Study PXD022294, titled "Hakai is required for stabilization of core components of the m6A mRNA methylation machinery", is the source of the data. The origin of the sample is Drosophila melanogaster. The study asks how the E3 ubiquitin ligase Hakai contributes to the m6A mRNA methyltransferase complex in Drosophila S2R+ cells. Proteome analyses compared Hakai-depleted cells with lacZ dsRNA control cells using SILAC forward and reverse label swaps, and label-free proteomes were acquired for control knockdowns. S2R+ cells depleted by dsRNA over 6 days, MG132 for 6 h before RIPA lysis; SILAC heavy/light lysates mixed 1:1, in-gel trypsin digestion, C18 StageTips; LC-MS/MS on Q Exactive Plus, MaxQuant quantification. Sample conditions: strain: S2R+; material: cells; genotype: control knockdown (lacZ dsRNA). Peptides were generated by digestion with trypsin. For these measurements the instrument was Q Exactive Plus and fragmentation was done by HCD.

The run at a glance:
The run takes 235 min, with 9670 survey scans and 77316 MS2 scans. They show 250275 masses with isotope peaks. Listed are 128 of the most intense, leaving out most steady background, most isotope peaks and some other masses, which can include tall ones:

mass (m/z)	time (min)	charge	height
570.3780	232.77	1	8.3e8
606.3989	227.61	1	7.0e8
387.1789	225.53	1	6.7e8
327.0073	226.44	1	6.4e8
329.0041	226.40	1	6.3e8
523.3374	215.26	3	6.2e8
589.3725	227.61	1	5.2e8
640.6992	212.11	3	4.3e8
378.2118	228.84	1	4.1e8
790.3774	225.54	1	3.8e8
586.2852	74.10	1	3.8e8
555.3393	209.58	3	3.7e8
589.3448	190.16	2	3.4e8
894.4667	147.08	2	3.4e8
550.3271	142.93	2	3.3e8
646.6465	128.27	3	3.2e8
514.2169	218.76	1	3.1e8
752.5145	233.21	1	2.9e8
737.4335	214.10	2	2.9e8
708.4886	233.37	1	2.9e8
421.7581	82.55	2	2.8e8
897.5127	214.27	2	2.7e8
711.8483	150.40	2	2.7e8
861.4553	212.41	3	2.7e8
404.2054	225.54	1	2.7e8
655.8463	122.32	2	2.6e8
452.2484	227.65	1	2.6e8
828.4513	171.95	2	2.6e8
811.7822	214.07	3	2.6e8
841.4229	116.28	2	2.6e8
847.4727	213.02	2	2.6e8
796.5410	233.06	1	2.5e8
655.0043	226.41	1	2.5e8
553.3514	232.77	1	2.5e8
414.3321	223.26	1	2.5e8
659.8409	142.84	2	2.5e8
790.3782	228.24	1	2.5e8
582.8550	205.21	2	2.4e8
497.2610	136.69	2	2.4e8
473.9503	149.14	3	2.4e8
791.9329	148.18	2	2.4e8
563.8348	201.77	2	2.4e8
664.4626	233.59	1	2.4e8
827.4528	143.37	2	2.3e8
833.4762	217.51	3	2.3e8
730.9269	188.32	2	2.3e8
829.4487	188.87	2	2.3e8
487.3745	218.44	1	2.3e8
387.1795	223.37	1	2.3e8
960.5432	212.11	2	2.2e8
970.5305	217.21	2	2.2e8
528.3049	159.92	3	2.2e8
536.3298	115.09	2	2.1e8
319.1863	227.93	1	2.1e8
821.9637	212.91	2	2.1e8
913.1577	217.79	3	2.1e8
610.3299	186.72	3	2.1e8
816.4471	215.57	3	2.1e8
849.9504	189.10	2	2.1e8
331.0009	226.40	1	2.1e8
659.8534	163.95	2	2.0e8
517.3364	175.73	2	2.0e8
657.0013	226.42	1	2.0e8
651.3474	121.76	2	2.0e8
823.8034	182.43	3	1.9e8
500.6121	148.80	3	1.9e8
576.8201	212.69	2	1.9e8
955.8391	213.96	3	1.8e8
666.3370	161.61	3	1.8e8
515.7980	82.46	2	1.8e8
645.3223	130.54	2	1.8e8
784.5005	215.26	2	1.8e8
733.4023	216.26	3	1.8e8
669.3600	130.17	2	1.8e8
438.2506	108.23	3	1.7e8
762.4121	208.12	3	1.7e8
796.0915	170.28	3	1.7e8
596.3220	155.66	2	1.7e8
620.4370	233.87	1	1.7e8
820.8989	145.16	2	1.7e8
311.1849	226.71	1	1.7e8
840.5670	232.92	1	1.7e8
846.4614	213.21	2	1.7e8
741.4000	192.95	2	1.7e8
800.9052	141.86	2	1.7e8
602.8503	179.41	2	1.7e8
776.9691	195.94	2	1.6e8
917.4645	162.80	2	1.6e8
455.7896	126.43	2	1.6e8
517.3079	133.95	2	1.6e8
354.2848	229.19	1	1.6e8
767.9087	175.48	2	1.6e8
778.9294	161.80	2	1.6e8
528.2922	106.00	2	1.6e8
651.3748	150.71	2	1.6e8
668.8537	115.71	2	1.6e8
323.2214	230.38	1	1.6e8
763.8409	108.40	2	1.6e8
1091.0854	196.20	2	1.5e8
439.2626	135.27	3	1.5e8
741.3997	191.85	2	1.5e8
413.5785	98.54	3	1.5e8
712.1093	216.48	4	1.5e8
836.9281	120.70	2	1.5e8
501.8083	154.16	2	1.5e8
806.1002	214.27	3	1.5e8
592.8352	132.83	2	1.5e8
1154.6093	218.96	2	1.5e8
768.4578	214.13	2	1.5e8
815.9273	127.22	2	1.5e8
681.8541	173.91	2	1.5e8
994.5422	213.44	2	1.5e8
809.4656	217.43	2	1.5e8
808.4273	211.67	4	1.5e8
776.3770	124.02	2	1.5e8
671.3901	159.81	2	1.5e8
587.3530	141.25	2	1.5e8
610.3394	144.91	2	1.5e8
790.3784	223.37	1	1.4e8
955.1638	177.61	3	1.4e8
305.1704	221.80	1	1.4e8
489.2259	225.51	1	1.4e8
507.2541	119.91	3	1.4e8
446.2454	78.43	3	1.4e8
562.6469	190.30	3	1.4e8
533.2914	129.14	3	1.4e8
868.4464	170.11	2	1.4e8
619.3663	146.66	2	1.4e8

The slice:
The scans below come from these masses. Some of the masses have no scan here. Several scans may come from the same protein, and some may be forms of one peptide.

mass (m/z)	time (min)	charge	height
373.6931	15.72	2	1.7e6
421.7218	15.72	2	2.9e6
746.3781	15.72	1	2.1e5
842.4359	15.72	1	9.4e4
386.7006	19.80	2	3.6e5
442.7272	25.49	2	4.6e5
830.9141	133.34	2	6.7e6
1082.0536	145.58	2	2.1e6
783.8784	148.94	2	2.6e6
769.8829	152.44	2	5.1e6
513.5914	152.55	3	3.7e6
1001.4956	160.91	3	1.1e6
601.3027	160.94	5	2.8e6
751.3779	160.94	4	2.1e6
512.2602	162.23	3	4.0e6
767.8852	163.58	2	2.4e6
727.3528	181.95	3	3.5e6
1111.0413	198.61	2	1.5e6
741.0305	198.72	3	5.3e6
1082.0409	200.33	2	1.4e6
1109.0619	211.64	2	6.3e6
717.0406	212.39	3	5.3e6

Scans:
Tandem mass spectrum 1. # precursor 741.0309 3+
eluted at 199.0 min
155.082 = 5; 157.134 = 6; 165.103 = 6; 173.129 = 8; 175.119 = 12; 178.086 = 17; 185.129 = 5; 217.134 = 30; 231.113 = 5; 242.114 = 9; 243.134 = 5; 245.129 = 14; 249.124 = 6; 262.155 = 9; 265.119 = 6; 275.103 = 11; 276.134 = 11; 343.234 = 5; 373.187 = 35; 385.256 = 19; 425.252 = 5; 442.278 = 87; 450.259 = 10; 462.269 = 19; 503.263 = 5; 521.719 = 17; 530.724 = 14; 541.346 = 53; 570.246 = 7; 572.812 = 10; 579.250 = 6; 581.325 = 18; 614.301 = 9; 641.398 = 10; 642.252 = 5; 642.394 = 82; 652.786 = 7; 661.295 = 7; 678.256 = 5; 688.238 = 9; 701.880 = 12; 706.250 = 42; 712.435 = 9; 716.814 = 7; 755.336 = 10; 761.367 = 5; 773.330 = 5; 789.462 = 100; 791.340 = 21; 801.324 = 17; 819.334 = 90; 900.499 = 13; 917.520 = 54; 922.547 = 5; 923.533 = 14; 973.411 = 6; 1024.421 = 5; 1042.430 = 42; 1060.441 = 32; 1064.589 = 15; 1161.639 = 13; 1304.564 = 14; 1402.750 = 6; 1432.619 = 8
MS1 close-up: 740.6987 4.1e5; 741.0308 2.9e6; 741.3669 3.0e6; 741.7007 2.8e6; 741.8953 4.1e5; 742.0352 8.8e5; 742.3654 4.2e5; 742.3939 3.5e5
Fragment ions: 175.119 is y1 +R, 385.256 is y3 +PL, 442.278 is y4 +G, 541.346 is y5 +V, 642.394 is y6 +T, 789.462 is y7 +F, 917.520 is y8 +Q, 1064.589 is y9 +F, 1161.639 is y10 +P, 581.325 is y10++, 1402.750 is y13 +PGS, 701.880 is y13++, 706.250 is b5, 819.334 is b6 +I, 973.411 is b8 +PG, 1060.441 is b9 +S, 530.724 is b9++, 579.250 is b10++ +P, 1304.564 is b11 +F, 652.786 is b11++, 1432.619 is b12 +Q, 716.814 is b12++, 425.252 is y4-NH3, 900.499 is y8-NH3, 450.259 is y8-H2O++, 572.812 is y10-NH3++, 275.103 is b2-H2O, 642.252 is b5-CH4SO, 688.238 is b5-H2O, 755.336 is b6-CH4SO, 801.324 is b6-H2O, 1042.430 is b9-H2O, 521.719 is b9-H2O++, 570.246 is b10-H2O++, 178.086 is a1, 265.119 is a2, 678.256 is a5, 791.340 is a6, 155.082 is internal PG, 217.134 is internal PF-CO, 231.113 is internal FT-H2O, 242.114 is internal PGS, 245.129 is internal PF, 249.124 is internal FT, 276.134 is internal FQ, 373.187 is internal PFQ
What it could be:
1) [+42.0106]-YSEM[+15.9949]HIPGSPFQFTVGPLR - 0.75
From: Filamin-A (cher, Q9VEN1), if the peptide is right

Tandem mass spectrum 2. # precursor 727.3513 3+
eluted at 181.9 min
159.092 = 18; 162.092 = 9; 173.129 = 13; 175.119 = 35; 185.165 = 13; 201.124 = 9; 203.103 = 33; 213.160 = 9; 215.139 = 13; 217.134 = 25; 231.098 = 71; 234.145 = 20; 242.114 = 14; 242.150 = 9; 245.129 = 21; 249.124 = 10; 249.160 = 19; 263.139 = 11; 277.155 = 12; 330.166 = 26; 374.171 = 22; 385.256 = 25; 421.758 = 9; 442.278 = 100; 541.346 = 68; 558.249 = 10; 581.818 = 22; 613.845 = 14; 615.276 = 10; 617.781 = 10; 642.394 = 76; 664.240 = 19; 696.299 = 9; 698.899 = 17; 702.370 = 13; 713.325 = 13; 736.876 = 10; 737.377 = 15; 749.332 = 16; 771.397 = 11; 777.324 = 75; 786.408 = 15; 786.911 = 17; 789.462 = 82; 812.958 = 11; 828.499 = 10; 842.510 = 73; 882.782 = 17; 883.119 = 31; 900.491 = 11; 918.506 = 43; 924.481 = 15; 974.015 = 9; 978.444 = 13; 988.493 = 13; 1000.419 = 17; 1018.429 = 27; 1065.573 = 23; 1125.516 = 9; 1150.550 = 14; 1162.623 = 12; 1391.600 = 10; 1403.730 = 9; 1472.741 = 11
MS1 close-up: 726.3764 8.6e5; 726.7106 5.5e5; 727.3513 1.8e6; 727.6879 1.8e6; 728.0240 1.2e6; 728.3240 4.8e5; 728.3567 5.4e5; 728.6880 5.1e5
Fragment ions: 175.119 is y1 +R, 385.256 is y3 +PL, 442.278 is y4 +G, 541.346 is y5 +V, 642.394 is y6 +T, 789.462 is y7 +F, 918.506 is y8 +Q[+0.9840], 1065.573 is y9 +F, 1162.623 is y10 +P, 581.818 is y10++, 1403.730 is y13 +PGS, 702.370 is y13++, 664.240 is b5, 777.324 is b6 +I, 1018.429 is b9 +PGS, 558.249 is b10++ +P, 1391.600 is b12 +FQ[+0.9840], 696.299 is b12++, 900.491 is y8-H2O, 713.325 is b6-CH4SO, 1000.419 is b9-H2O, 749.332 is a6, 173.129 is internal TV-CO, 201.124 is internal TV, 217.134 is internal PF-CO, 242.114 is internal PGS, 245.129 is internal PF, 249.124 is internal FT, 374.171 is internal PFQ[+0.9840], 615.276 is internal PGSPFQ[+0.9840]
What it could be:
1) YSEM[+15.9949]HIPGSPFQ[+0.9840]FTVGPLR - 0.95
From: Filamin-A (cher, Q9VEN1)

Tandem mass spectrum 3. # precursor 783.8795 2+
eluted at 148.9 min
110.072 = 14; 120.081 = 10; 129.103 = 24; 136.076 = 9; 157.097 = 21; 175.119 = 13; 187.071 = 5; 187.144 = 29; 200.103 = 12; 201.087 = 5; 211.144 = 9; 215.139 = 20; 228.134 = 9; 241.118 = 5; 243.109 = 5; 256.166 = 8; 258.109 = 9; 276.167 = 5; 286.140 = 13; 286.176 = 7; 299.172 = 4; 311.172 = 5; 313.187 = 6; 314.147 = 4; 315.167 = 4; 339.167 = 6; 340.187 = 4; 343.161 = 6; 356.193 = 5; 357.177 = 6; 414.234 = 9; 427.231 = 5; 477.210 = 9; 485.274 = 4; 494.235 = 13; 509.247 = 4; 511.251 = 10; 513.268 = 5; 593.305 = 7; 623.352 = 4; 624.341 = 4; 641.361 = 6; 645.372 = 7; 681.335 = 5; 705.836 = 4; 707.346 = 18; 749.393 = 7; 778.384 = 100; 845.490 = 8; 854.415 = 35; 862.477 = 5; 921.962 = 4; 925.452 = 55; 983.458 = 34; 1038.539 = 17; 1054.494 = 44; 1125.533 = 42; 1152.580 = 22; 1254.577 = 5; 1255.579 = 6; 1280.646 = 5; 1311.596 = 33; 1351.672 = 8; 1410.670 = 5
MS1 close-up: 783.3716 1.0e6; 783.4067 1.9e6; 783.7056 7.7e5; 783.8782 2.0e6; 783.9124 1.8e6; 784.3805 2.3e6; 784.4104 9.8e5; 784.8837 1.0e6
Fragment ions: 175.119 is y1 +R, 276.167 is y2 +T, 494.235 is y3 +W[+31.9898], 593.305 is y4 +V, 707.346 is y5 +N, 854.415 is y6 +F, 983.458 is y7 +E, 1054.494 is y8 +A, 1125.533 is y9 +A, 1254.577 is y10 +E, 1311.596 is y11 +G, 1410.670 is y12 +V, 705.836 is y12++, 157.097 is b2 +GV, 256.166 is b3 +V, 313.187 is b4 +G, 513.268 is b6 +EA, 477.210 is y3-NH3, 129.103 is a2, 485.274 is a6, 187.071 is internal GE, 201.087 is internal EA, 258.109 is internal GEA, 286.140 is internal VGE, 357.177 is internal VGEA, 120.081 is immonium F, 1255.579 is y10 isotope
What it could be:
1) GVVGEAAEFNVW[+31.9898]TR - 0.90
From: Filamin-A (cher, Q9VEN1)

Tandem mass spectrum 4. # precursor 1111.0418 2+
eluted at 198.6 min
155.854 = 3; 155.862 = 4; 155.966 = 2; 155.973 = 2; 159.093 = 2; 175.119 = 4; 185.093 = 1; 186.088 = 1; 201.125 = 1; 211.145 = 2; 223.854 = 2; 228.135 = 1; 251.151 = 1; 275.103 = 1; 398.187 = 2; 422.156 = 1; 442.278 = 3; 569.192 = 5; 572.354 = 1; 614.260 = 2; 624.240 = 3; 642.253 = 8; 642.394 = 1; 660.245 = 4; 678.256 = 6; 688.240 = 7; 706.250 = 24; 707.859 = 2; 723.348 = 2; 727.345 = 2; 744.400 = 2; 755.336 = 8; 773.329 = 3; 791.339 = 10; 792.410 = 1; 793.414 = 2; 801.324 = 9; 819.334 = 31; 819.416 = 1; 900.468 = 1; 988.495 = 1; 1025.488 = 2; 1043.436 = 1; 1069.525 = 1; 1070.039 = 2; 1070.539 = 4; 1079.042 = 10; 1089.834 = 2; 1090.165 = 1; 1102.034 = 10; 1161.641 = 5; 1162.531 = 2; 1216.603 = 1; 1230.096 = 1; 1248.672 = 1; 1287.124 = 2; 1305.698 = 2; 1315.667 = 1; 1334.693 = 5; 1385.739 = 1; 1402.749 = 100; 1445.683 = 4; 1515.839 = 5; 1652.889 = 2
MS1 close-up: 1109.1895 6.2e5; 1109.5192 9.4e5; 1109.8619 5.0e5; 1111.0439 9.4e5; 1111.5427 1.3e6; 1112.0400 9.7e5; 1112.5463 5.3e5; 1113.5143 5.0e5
Against scan 2, the neutral mass is about 41.04 Da heavier. The peaks in common include scan 2's y1, y4 and y6.
Fragment ions: 175.119 is y1 +R, 442.278 is y4 +GPL, 642.394 is y6 +TV, 1161.641 is y10, 1248.672 is y11 +S, 1305.698 is y12 +G, 1402.749 is y13 +P, 1515.839 is y14 +I, 1652.889 is y15 +H, 900.468 is y16++ +M[+15.9949], 422.156 is b3 +[+42.0106]-YSE, 569.192 is b4 +M[+15.9949], 706.250 is b5 +H, 819.334 is b6 +I, 275.103 is b2-H2O, 642.253 is b5-CH4SO, 688.240 is b5-H2O, 755.336 is b6-CH4SO, 801.324 is b6-H2O, 678.256 is a5, 791.339 is a6, 1079.042 is p-CH4SO++, 1102.034 is p-H2O++, 185.093 is internal SP, 201.125 is internal TV, 211.145 is internal IP, 251.151 is internal HI, 398.187 is internal M[+15.9949]HI
What it could be:
1) [+42.0106]-YSEM[+15.9949]HIPGSPFQFTVGPLR - 0.90
From: Filamin-A (cher, Q9VEN1)

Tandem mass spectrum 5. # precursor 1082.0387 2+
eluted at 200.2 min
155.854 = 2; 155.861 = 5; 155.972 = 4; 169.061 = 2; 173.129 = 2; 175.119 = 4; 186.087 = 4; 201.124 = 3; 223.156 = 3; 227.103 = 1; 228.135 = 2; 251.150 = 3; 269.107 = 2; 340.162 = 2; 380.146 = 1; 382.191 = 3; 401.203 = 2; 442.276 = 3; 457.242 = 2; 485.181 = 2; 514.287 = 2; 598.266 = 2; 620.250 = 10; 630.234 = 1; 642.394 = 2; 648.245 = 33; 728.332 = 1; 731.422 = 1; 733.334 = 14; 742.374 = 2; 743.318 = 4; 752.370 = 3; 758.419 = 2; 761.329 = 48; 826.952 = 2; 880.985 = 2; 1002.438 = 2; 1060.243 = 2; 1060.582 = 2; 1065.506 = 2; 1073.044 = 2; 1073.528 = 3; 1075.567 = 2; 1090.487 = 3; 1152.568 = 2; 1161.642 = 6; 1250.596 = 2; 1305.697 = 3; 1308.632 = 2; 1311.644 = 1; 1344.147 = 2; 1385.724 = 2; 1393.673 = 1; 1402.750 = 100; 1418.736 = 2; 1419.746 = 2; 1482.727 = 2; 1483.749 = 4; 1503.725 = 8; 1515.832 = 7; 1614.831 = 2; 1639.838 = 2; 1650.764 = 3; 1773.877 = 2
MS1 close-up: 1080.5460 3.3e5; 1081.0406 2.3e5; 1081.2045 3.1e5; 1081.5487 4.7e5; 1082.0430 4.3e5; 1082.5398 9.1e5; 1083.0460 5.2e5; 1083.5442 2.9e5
Compared with scan 2, the neutral mass is about 16.97 Da lighter. Recurring here: that scan's y1, y4 and y6.
Fragment ions: 175.119 is y1 +R, 442.276 is y4 +GPL, 642.394 is y6 +TV, 1161.642 is y10, 1305.697 is y12 +GS, 1402.750 is y13 +P, 1515.832 is y14 +I, 758.419 is y14++, 826.952 is y15++ +H, 380.146 is b3 +YSE, 648.245 is b5 +MH, 761.329 is b6 +I, 1002.438 is b9 +PGS, 1385.724 is y13-NH3, 630.234 is b5-H2O, 743.318 is b6-H2O, 620.250 is a5, 733.334 is a6, 1073.528 is p-NH3++, 173.129 is internal TV-CO, 201.124 is internal TV, 223.156 is internal HI-CO, 251.150 is internal HI, 269.107 is internal MH, 382.191 is internal MHI, 485.181 is internal SEMH
What it could be:
1) YSEMHIPGSPFQFTVGPLR - 0.99
From: Filamin-A (cher, Q9VEN1)

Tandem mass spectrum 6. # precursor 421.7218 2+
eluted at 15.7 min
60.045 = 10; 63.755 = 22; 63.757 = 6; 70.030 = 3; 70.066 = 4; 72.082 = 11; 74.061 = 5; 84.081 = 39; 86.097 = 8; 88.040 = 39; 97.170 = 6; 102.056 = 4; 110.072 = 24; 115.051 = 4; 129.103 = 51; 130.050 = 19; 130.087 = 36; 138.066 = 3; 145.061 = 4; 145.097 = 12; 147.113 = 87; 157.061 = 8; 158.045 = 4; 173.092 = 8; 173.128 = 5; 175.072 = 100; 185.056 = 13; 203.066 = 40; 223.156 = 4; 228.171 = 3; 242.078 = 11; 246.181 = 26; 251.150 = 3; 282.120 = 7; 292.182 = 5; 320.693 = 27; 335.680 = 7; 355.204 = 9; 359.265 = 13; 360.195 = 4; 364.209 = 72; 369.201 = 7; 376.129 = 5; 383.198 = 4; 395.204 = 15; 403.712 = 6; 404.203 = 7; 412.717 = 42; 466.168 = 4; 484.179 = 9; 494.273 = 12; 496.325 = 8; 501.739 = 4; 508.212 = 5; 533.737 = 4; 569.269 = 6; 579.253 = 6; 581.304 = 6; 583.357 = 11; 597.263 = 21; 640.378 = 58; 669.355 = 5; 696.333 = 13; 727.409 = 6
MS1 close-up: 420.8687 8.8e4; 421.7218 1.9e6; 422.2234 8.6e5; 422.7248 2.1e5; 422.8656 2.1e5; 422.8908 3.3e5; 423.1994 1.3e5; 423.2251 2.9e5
Fragment ions: 147.113 is y1 +K, 246.181 is y2 +V, 359.265 is y3 +L, 496.325 is y4 +H, 583.357 is y5 +S, 292.182 is y5++, 640.378 is y6 +G, 320.693 is y6++, 727.409 is y7 +S, 364.209 is y7++, 203.066 is b2 +DS, 484.179 is b5 +GSH, 597.263 is b6 +L, 696.333 is b7 +V, 129.103 is y1-H2O, 130.087 is y1-NH3, 228.171 is y2-H2O, 355.204 is y7-H2O++, 185.056 is b2-H2O, 242.078 is b3-H2O, 466.168 is b5-H2O, 579.253 is b6-H2O, 88.040 is a1, 175.072 is a2, 569.269 is a6, 412.717 is p-H2O++, 145.061 is internal SG, 223.156 is internal HL-CO, 251.150 is internal HL, 282.120 is internal GSH, 395.204 is internal GSHL, 60.045 is immonium S, 72.082 is immonium V, 84.081 is immonium K-NH3, 86.097 is immonium L/I, 110.072 is immonium H
What it could be:
1) DSGSHLVK - 0.99
From: Filamin-A (cher, Q9VEN1)

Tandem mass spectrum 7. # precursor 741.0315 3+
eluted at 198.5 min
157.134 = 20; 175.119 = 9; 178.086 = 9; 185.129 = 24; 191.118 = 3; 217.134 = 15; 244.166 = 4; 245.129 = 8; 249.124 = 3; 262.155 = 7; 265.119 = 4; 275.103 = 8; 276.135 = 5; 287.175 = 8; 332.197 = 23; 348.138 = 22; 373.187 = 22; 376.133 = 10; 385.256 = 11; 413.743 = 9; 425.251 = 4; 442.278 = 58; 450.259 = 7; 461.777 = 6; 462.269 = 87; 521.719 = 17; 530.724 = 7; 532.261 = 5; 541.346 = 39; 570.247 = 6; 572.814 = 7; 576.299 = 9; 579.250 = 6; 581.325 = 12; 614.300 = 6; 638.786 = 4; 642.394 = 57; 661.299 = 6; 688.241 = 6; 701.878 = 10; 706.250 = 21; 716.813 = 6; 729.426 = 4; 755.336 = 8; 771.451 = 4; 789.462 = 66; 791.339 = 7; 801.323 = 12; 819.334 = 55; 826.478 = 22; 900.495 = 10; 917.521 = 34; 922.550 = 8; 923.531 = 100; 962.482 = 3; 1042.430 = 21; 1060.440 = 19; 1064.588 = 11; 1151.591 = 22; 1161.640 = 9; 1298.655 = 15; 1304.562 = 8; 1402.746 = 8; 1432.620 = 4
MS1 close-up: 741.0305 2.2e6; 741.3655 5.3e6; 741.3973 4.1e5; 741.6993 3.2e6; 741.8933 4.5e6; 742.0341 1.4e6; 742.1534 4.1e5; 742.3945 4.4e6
The same neutral mass as scan 4, in a different charge state and at about the same time. Recurring here: scan 4's b5, b6, y1, y4, y6, y10 and y13.
Fragment ions: 175.119 is y1 +R, 385.256 is y3 +PL, 442.278 is y4 +G, 541.346 is y5 +V, 642.394 is y6 +T, 789.462 is y7 +F, 917.521 is y8 +Q, 1064.588 is y9 +F, 1161.640 is y10 +P, 581.325 is y10++, 1402.746 is y13 +PGS, 701.878 is y13++, 706.250 is b5, 819.334 is b6 +I, 1060.440 is b9 +PGS, 530.724 is b9++, 579.250 is b10++ +P, 1304.562 is b11 +F, 1432.620 is b12 +Q, 716.813 is b12++, 425.251 is y4-NH3, 771.451 is y7-H2O, 900.495 is y8-NH3, 450.259 is y8-H2O++, 572.814 is y10-NH3++, 275.103 is b2-H2O, 688.241 is b5-H2O, 755.336 is b6-CH4SO, 801.323 is b6-H2O, 1042.430 is b9-H2O, 521.719 is b9-H2O++, 570.247 is b10-H2O++, 178.086 is a1, 265.119 is a2, 791.339 is a6, 217.134 is internal PF-CO, 245.129 is internal PF, 249.124 is internal FT, 276.135 is internal FQ, 373.187 is internal PFQ
What it could be:
1) [+42.0106]-YSEM[+15.9949]HIPGSPFQFTVGPLR - 0.75
From: Filamin-A (cher, Q9VEN1), if the peptide is right

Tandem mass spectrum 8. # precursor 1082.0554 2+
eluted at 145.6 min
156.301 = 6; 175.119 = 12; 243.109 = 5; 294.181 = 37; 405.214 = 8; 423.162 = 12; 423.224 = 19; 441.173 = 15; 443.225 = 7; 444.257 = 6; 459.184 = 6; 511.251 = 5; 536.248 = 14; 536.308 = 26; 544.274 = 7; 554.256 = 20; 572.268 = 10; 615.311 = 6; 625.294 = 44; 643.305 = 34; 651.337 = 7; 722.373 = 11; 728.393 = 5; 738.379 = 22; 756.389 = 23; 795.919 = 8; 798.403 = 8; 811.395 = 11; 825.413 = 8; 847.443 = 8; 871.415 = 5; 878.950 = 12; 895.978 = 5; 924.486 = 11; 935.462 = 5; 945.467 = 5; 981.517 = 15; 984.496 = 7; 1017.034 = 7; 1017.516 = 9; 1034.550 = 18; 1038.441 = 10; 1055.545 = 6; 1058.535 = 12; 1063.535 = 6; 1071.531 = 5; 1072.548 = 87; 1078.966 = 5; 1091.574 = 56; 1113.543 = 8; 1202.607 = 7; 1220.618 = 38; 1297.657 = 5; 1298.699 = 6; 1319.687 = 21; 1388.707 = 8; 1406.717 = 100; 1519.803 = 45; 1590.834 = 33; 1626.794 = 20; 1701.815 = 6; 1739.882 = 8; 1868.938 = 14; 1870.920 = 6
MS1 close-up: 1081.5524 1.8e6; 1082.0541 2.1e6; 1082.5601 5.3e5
Fragment ions: 294.181 is y2 +FK, 423.224 is y3 +E, 536.308 is y4 +I, 651.337 is y5 +D, 722.373 is y6 +A, 1034.550 is y9 +PSK, 1091.574 is y10 +G, 1220.618 is y11 +E, 1319.687 is y12 +V, 1406.717 is y13 +S, 1519.803 is y14 +I, 1590.834 is y15 +A, 795.919 is y15++, 895.978 is y17++ +SL, 924.486 is y18++ +G, 981.517 is y20++ +GG, 1017.034 is y21++ +A, 459.184 is b6, 572.268 is b7 +L, 643.305 is b8 +A, 756.389 is b9 +I, 1071.531 is b12 +SVE, 1626.794 is b18, 1739.882 is b19 +I, 1868.938 is b20 +E, 405.214 is y3-H2O, 1202.607 is y11-H2O, 1388.707 is y13-H2O, 441.173 is b6-H2O, 554.256 is b7-H2O, 625.294 is b8-H2O, 738.379 is b9-H2O, 825.413 is b10-H2O, 544.274 is a7, 615.311 is a8, 728.393 is a9, 1072.548 is p-H2O++, 243.109 is internal AGGG
What it could be:
1) EAGGGSLAISVEGPSKADIEFK at M+1 - 0.99
From: Filamin-A (cher, Q9VEN1)

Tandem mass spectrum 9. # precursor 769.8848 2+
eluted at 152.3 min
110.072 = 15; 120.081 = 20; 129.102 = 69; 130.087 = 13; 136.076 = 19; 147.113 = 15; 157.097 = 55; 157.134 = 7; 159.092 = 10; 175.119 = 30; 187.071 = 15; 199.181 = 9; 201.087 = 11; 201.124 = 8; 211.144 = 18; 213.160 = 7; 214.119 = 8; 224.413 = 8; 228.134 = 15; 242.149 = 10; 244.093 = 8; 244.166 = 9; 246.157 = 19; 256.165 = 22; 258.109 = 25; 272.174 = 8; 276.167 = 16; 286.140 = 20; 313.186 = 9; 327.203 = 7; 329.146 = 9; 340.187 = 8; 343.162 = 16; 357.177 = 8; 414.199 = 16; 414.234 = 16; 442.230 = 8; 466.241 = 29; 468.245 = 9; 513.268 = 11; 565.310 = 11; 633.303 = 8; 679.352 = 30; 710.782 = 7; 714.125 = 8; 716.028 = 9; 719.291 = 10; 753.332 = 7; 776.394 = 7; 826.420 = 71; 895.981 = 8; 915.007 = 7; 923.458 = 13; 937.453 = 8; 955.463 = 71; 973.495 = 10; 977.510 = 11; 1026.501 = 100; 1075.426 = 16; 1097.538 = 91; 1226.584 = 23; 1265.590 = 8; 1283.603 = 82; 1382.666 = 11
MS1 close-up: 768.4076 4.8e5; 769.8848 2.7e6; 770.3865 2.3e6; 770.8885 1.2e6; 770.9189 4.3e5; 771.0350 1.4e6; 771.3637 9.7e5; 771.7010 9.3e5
Compared with scan 3, this peptide measures about 27.99 Da lighter. Shared peaks include that scan's b2, b3, b4, b6, y1 and y2. Moved by the same mass: that scan's y3 to 466.241, y4 to 565.310, y5 to 679.352, y6 to 826.420, y7 to 955.463.
Fragment ions: 175.119 is y1 +R, 276.167 is y2 +T, 466.241 is y3 +W[+3.9949], 565.310 is y4 +V, 679.352 is y5 +N, 826.420 is y6 +F, 955.463 is y7 +E, 1026.501 is y8 +A, 1097.538 is y9 +A, 1226.584 is y10 +E, 1283.603 is y11 +G, 1382.666 is y12 +V, 157.097 is b2 +GV, 256.165 is b3 +V, 313.186 is b4 +G, 442.230 is b5 +E, 513.268 is b6 +A, 937.453 is y7-H2O, 1265.590 is y11-H2O, 633.303 is y11-H2O++, 129.102 is a2, 414.234 is a5, 187.071 is internal GE, 201.087 is internal EA, 214.119 is internal NV, 258.109 is internal GEA, 286.140 is internal VGE, 329.146 is internal GEAA, 357.177 is internal VGEA, 120.081 is immonium F, 159.092 is immonium W
What it could be:
1) GVVGEAAEFNVW[+3.9949]TR - 0.90
From: Filamin-A (cher, Q9VEN1)

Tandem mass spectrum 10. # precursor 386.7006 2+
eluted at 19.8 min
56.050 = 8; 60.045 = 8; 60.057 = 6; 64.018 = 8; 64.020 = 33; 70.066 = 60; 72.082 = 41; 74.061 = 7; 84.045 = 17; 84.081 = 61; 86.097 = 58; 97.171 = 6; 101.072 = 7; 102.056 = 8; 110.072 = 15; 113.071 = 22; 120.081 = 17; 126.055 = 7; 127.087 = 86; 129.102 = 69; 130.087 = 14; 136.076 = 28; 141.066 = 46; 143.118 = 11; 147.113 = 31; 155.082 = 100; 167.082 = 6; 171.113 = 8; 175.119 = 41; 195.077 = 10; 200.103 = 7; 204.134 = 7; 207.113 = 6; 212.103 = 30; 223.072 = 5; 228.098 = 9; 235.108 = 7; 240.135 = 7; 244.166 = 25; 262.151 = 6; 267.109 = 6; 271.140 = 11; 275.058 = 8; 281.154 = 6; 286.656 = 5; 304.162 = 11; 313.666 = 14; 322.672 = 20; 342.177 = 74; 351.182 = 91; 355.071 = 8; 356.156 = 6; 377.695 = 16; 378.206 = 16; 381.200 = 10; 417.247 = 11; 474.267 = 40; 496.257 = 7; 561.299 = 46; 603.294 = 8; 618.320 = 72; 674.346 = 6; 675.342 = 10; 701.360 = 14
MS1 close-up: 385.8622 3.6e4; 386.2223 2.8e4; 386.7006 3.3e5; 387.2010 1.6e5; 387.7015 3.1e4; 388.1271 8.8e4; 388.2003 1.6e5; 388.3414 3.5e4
Fragment ions: 175.119 is y1 +R, 304.162 is y2 +E, 417.247 is y3 +L, 474.267 is y4 +G, 561.299 is y5 +S, 281.154 is y5++, 618.320 is y6 +G, 675.342 is y7 +G, 155.082 is b2 +[+26.0157]-AG, 212.103 is b3 +G, 356.156 is b5 +SG, 70.066 is a1, 127.087 is a2, 377.695 is p-H2O++, 143.118 is internal GL-CO, 171.113 is internal GL, 60.045 is immonium S, 84.045 is immonium E-H2O, 86.097 is immonium L/I, 102.056 is immonium E
What it could be:
1) [+26.0157]-AGGSGLER - 0.80
From: Filamin-A (cher, Q9VEN1), if the peptide is right

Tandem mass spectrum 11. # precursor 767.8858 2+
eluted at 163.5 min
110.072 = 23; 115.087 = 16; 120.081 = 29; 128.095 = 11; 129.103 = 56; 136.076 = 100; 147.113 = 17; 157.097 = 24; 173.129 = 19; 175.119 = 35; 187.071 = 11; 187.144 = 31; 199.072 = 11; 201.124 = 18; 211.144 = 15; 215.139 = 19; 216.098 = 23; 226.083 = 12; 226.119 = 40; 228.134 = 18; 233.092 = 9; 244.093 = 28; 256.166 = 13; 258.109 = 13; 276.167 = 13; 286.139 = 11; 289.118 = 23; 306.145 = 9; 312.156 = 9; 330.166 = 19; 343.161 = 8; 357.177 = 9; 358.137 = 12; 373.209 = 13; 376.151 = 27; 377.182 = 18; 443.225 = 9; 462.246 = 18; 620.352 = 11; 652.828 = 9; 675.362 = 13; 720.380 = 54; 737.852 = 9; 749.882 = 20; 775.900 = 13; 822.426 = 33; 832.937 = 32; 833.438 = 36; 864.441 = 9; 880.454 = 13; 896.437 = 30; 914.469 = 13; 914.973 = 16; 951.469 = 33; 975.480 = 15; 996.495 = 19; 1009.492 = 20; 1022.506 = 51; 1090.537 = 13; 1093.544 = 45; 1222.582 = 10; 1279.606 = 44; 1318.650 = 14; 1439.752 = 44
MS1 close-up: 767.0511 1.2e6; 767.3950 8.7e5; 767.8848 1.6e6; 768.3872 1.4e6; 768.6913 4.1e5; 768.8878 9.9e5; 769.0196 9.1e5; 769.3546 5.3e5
Against scan 9, this peptide measures about 4.00 Da lighter. Recurring here: scan 9's b2, b3, y1 and y2. Shifted by that mass: scan 9's y3 to 462.246, y5 to 675.362, y6 to 822.426, y7 to 951.469, y8 to 1022.506.
Fragment ions: 175.119 is y1 +R, 276.167 is y2 +T, 462.246 is y3 +W, 675.362 is y5 +NV, 822.426 is y6 +F, 951.469 is y7 +E, 1022.506 is y8 +A, 1093.544 is y9 +A, 1222.582 is y10 +E, 1279.606 is y11 +G, 157.097 is b2 +GV, 256.166 is b3 +V, 129.103 is a2, 258.109 is internal GEA, 286.139 is internal VGE, 357.177 is internal VGEA, 120.081 is immonium F
What it could be:
1) GVVGEAAEFNVWTR - 0.99
From: Filamin-A (cher, Q9VEN1)

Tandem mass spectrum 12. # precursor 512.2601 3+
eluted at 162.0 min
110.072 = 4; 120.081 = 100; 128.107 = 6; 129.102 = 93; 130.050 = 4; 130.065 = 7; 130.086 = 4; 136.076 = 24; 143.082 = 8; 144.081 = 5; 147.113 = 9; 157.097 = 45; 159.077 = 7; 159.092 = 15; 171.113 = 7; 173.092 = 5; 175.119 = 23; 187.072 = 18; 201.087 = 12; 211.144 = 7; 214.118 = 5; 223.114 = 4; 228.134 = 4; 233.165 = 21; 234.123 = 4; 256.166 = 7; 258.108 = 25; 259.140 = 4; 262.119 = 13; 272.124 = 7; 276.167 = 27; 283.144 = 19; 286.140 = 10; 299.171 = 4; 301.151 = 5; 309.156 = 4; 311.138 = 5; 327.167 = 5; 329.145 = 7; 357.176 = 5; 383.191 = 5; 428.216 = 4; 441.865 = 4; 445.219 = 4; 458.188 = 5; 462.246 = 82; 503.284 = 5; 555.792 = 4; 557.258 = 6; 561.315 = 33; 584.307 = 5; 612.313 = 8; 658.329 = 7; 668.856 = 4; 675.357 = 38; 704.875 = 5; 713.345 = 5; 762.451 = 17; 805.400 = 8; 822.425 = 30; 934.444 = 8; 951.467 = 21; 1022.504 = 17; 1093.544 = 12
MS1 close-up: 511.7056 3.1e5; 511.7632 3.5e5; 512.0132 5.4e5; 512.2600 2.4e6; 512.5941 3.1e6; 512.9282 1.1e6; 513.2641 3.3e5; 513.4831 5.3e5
Same neutral mass as scan 11, at another charge, but 2 min earlier. The peaks in common include scan 11's y1, y2, y3, y5, y6, y7, y8 and y9.
Fragment ions: 175.119 is y1 +R, 276.167 is y2 +T, 462.246 is y3 +W, 561.315 is y4 +V, 675.357 is y5 +N, 822.425 is y6 +F, 951.467 is y7 +E, 1022.504 is y8 +A, 1093.544 is y9 +A, 157.097 is b2 +GV, 256.166 is b3 +V, 584.307 is b7, 713.345 is b8 +E, 259.140 is y2-NH3, 445.219 is y3-NH3, 223.114 is y3-NH3++, 658.329 is y5-NH3, 805.400 is y6-NH3, 934.444 is y7-NH3, 129.102 is a2, 143.082 is internal AA, 159.077 is internal GE-CO, 173.092 is internal EA-CO, 187.072 is internal GE, 201.087 is internal EA, 214.118 is internal NV, 234.123 is internal FN-CO, 258.108 is internal GEA, 262.119 is internal FN, 272.124 is internal EAA, 286.140 is internal VGE, 329.145 is internal GEAA, 357.176 is internal VGEA, 120.081 is immonium F, 159.092 is immonium W
What it could be:
1) GVVGEAAEFNVWTR - 0.99
From: Filamin-A (cher, Q9VEN1)

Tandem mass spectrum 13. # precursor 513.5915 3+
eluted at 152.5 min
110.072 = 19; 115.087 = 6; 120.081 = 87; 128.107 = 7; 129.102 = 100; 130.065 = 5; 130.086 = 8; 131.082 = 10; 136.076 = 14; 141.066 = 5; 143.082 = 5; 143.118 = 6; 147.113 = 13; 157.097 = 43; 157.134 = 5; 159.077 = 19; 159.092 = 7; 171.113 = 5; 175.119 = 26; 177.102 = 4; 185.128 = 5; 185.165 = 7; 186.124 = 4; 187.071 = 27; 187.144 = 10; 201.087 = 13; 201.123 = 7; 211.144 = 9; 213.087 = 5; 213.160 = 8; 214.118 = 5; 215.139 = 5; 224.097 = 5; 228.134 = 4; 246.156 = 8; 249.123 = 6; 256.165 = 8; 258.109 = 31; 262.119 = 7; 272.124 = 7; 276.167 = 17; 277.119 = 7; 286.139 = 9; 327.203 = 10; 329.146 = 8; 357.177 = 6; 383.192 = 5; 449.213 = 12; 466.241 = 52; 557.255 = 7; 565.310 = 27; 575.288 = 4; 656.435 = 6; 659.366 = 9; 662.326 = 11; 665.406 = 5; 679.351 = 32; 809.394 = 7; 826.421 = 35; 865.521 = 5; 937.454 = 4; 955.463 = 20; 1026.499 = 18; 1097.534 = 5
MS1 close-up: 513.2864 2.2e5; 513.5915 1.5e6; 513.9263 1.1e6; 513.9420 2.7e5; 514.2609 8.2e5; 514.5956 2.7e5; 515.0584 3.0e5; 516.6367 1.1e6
Same neutral mass as scan 9, in a different charge state and at about the same time. The peaks in common include that scan's y2, y3, y4, y5, y6, y7, y8 and y9.
Fragment ions: 175.119 is y1 +R, 276.167 is y2 +T, 466.241 is y3 +W[+3.9949], 565.310 is y4 +V, 679.351 is y5 +N, 826.421 is y6 +F, 955.463 is y7 +E, 1026.499 is y8 +A, 1097.534 is y9 +A, 157.097 is b2 +GV, 256.165 is b3 +V, 449.213 is y3-NH3, 662.326 is y5-NH3, 809.394 is y6-NH3, 937.454 is y7-H2O, 129.102 is a2, 115.087 is internal AA-CO, 143.082 is internal AA, 159.077 is internal GE-CO, 186.124 is internal NV-CO, 187.071 is internal GE, 201.087 is internal EA, 214.118 is internal NV, 249.123 is internal EF-CO, 258.109 is internal GEA, 262.119 is internal FN, 272.124 is internal EAA, 277.119 is internal EF, 286.139 is internal VGE, 329.146 is internal GEAA, 357.177 is internal VGEA, 120.081 is immonium F, 159.092 is immonium W
What it could be:
1) GVVGEAAEFNVW[+3.9949]TR - 0.90
From: Filamin-A (cher, Q9VEN1)

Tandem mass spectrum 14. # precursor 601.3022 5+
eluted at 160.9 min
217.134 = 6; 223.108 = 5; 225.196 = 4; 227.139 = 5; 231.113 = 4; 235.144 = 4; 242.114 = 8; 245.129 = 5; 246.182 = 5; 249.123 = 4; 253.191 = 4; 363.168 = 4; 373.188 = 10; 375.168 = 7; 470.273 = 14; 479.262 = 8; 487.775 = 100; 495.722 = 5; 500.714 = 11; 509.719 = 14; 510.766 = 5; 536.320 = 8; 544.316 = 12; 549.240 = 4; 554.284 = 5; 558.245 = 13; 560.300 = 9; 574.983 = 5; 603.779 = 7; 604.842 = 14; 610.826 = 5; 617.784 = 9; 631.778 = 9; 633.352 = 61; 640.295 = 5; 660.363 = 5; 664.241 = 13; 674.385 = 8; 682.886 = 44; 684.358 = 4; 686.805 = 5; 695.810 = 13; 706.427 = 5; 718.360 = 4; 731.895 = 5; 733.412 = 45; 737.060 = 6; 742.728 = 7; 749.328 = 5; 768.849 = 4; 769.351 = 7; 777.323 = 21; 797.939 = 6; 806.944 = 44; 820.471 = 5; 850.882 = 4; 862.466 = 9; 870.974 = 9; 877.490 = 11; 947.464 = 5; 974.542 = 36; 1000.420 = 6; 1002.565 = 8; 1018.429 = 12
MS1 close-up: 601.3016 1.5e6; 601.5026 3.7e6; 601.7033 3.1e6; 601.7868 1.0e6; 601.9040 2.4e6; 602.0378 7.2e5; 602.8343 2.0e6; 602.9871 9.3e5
Against scan 2, this peptide measures about 822.44 Da heavier. The peaks in common include that scan's b5, b6, b9 and b10++.
Fragment ions: 246.182 is y2 +VK, 604.842 is y11++, 633.352 is y12++ +G, 682.886 is y13++ +V, 733.412 is y14++ +T, 806.944 is y15++ +F, 870.974 is y16++ +Q, 742.728 is y21+++, 664.241 is b5, 777.323 is b6 +I, 1018.429 is b9 +PGS, 509.719 is b9++, 558.245 is b10++ +P, 631.778 is b11++ +F, 695.810 is b12++ +Q, 769.351 is b13++ +F, 797.939 is y15-H2O++, 862.466 is y16-NH3++, 1000.420 is b9-H2O, 500.714 is b9-H2O++, 549.240 is b10-H2O++, 686.805 is b12-H2O++, 223.108 is a2, 749.328 is a6, 217.134 is internal PF-CO, 231.113 is internal FT-H2O, 242.114 is internal PGS, 245.129 is internal PF, 249.123 is internal FT, 373.188 is internal PFQ
What it could be:
1) YSEM[+15.9949]HIPGSPFQFTVGPLRDSGSHLVK - 0.90
From: Filamin-A (cher, Q9VEN1)

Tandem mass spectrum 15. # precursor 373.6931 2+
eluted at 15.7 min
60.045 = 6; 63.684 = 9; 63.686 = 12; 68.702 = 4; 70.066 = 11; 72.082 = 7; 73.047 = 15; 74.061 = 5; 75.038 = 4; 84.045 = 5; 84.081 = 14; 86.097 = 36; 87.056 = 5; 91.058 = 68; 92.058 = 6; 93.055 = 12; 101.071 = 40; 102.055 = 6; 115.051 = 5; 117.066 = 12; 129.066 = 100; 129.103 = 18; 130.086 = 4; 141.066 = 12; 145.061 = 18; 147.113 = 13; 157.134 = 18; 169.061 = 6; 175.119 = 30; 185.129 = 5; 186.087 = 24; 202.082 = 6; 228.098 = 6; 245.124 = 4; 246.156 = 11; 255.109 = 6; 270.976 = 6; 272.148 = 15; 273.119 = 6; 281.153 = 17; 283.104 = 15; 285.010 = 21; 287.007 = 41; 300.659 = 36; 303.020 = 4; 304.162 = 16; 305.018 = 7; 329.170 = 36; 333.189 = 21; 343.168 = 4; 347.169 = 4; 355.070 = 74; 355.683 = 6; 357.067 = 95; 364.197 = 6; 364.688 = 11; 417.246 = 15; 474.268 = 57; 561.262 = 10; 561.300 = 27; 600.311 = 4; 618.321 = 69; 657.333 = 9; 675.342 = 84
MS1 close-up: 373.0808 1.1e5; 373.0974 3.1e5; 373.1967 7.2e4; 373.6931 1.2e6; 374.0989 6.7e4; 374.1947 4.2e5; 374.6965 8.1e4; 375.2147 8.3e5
Fragment ions: 175.119 is y1 +R, 304.162 is y2 +E, 417.246 is y3 +L, 474.268 is y4 +G, 561.300 is y5 +S, 281.153 is y5++, 618.321 is y6 +G, 675.342 is y7 +G, 129.066 is b2 +AG, 186.087 is b3 +G, 273.119 is b4 +S, 272.148 is y5-H2O++, 600.311 is y6-H2O, 300.659 is y6-H2O++, 657.333 is y7-H2O, 329.170 is y7-H2O++, 255.109 is b4-H2O, 101.071 is a2, 245.124 is a4, 364.688 is p-H2O++, 87.056 is internal GG-CO, 115.051 is internal GG, 117.066 is internal GS-CO, 145.061 is internal GS, 202.082 is internal GGS, 60.045 is immonium S, 84.045 is immonium E-H2O, 86.097 is immonium L/I, 102.055 is immonium E
What it could be:
1) AGGSGLER - 0.99
From: Filamin-A (cher, Q9VEN1)

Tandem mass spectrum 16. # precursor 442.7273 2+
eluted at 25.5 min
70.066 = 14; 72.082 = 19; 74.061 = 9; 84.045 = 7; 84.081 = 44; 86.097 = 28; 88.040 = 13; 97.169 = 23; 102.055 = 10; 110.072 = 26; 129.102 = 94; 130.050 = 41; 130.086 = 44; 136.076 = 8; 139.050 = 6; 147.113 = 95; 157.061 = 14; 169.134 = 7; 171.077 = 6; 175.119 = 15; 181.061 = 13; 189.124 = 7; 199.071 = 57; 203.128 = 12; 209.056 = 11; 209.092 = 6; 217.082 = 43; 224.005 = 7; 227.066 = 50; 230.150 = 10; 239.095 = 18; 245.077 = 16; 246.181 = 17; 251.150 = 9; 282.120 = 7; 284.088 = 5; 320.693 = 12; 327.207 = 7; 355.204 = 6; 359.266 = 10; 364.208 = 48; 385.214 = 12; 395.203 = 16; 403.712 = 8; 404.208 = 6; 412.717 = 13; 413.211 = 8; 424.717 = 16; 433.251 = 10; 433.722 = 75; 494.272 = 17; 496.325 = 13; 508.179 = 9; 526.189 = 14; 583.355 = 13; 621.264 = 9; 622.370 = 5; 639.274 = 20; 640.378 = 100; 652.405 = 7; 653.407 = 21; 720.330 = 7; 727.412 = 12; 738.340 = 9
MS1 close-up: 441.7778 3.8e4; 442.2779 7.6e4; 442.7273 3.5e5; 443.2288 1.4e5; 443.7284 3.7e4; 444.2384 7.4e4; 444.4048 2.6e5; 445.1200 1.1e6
Compared with scan 6, this peptide measures about 42.01 Da heavier. The peaks in common include that scan's y2, y3, y4, y5, y6, y6++, y7 and y7++. Moved by the same mass: scan 6's b2 to 245.077, b5 to 526.189, b6 to 639.274, b7 to 738.340.
Fragment ions: 147.113 is y1 +K, 246.181 is y2 +V, 359.266 is y3 +L, 496.325 is y4 +H, 583.355 is y5 +S, 640.378 is y6 +G, 320.693 is y6++, 727.412 is y7 +S, 364.208 is y7++, 245.077 is b2 +[+42.0106]-DS, 526.189 is b5 +GSH, 639.274 is b6 +L, 738.340 is b7 +V, 129.102 is y1-H2O, 130.086 is y1-NH3, 622.370 is y6-H2O, 355.204 is y7-H2O++, 227.066 is b2-H2O, 284.088 is b3-H2O, 508.179 is b5-H2O, 621.264 is b6-H2O, 720.330 is b7-H2O, 130.050 is a1, 217.082 is a2, 433.722 is p-H2O++, 251.150 is internal HL, 282.120 is internal GSH, 395.203 is internal GSHL, 72.082 is immonium V, 84.081 is immonium K-NH3, 86.097 is immonium L/I, 88.040 is immonium D, 110.072 is immonium H
What it could be:
1) [+42.0106]-DSGSHLVK - 0.85
From: Filamin-A (cher, Q9VEN1)

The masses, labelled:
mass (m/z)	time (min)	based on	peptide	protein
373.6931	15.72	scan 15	AGGSGLER	cher
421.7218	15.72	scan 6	DSGSHLVK	cher
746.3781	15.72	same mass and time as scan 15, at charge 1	AGGSGLER	cher
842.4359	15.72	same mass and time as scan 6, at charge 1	DSGSHLVK	cher
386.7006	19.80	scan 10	[+26.0157]-AGGSGLER (uncertain)	cher, if the peptide is right
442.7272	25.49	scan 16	[+42.0106]-DSGSHLVK	cher
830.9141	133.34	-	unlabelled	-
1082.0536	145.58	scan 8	EAGGGSLAISVEGPSKADIEFK at M+1	cher
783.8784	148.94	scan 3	GVVGEAAEFNVW[+31.9898]TR	cher
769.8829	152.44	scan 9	GVVGEAAEFNVW[+3.9949]TR	cher
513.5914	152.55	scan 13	GVVGEAAEFNVW[+3.9949]TR	cher
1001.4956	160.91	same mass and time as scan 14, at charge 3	YSEM[+15.9949]HIPGSPFQFTVGPLRDSGSHLVK	cher
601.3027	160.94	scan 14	YSEM[+15.9949]HIPGSPFQFTVGPLRDSGSHLVK	cher
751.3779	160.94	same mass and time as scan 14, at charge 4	YSEM[+15.9949]HIPGSPFQFTVGPLRDSGSHLVK	cher
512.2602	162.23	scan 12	GVVGEAAEFNVWTR	cher
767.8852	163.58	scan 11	GVVGEAAEFNVWTR	cher
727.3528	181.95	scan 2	YSEM[+15.9949]HIPGSPFQ[+0.9840]FTVGPLR	cher
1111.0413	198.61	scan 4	[+42.0106]-YSEM[+15.9949]HIPGSPFQFTVGPLR	cher
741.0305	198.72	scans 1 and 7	[+42.0106]-YSEM[+15.9949]HIPGSPFQFTVGPLR (uncertain)	cher, if the peptide is right
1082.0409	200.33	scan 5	YSEMHIPGSPFQFTVGPLR	cher
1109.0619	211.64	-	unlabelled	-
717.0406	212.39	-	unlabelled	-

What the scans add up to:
- Scans 2, 3, 4, 5, 6, 8, 9, 11, 12, 13, 14, 15 and 16: 6 peptides of Filamin-A (cher, Q9VEN1). These scans cover residues 1782-1852 of its 2210 residues. Scans 1, 7 and 10 may belong here too.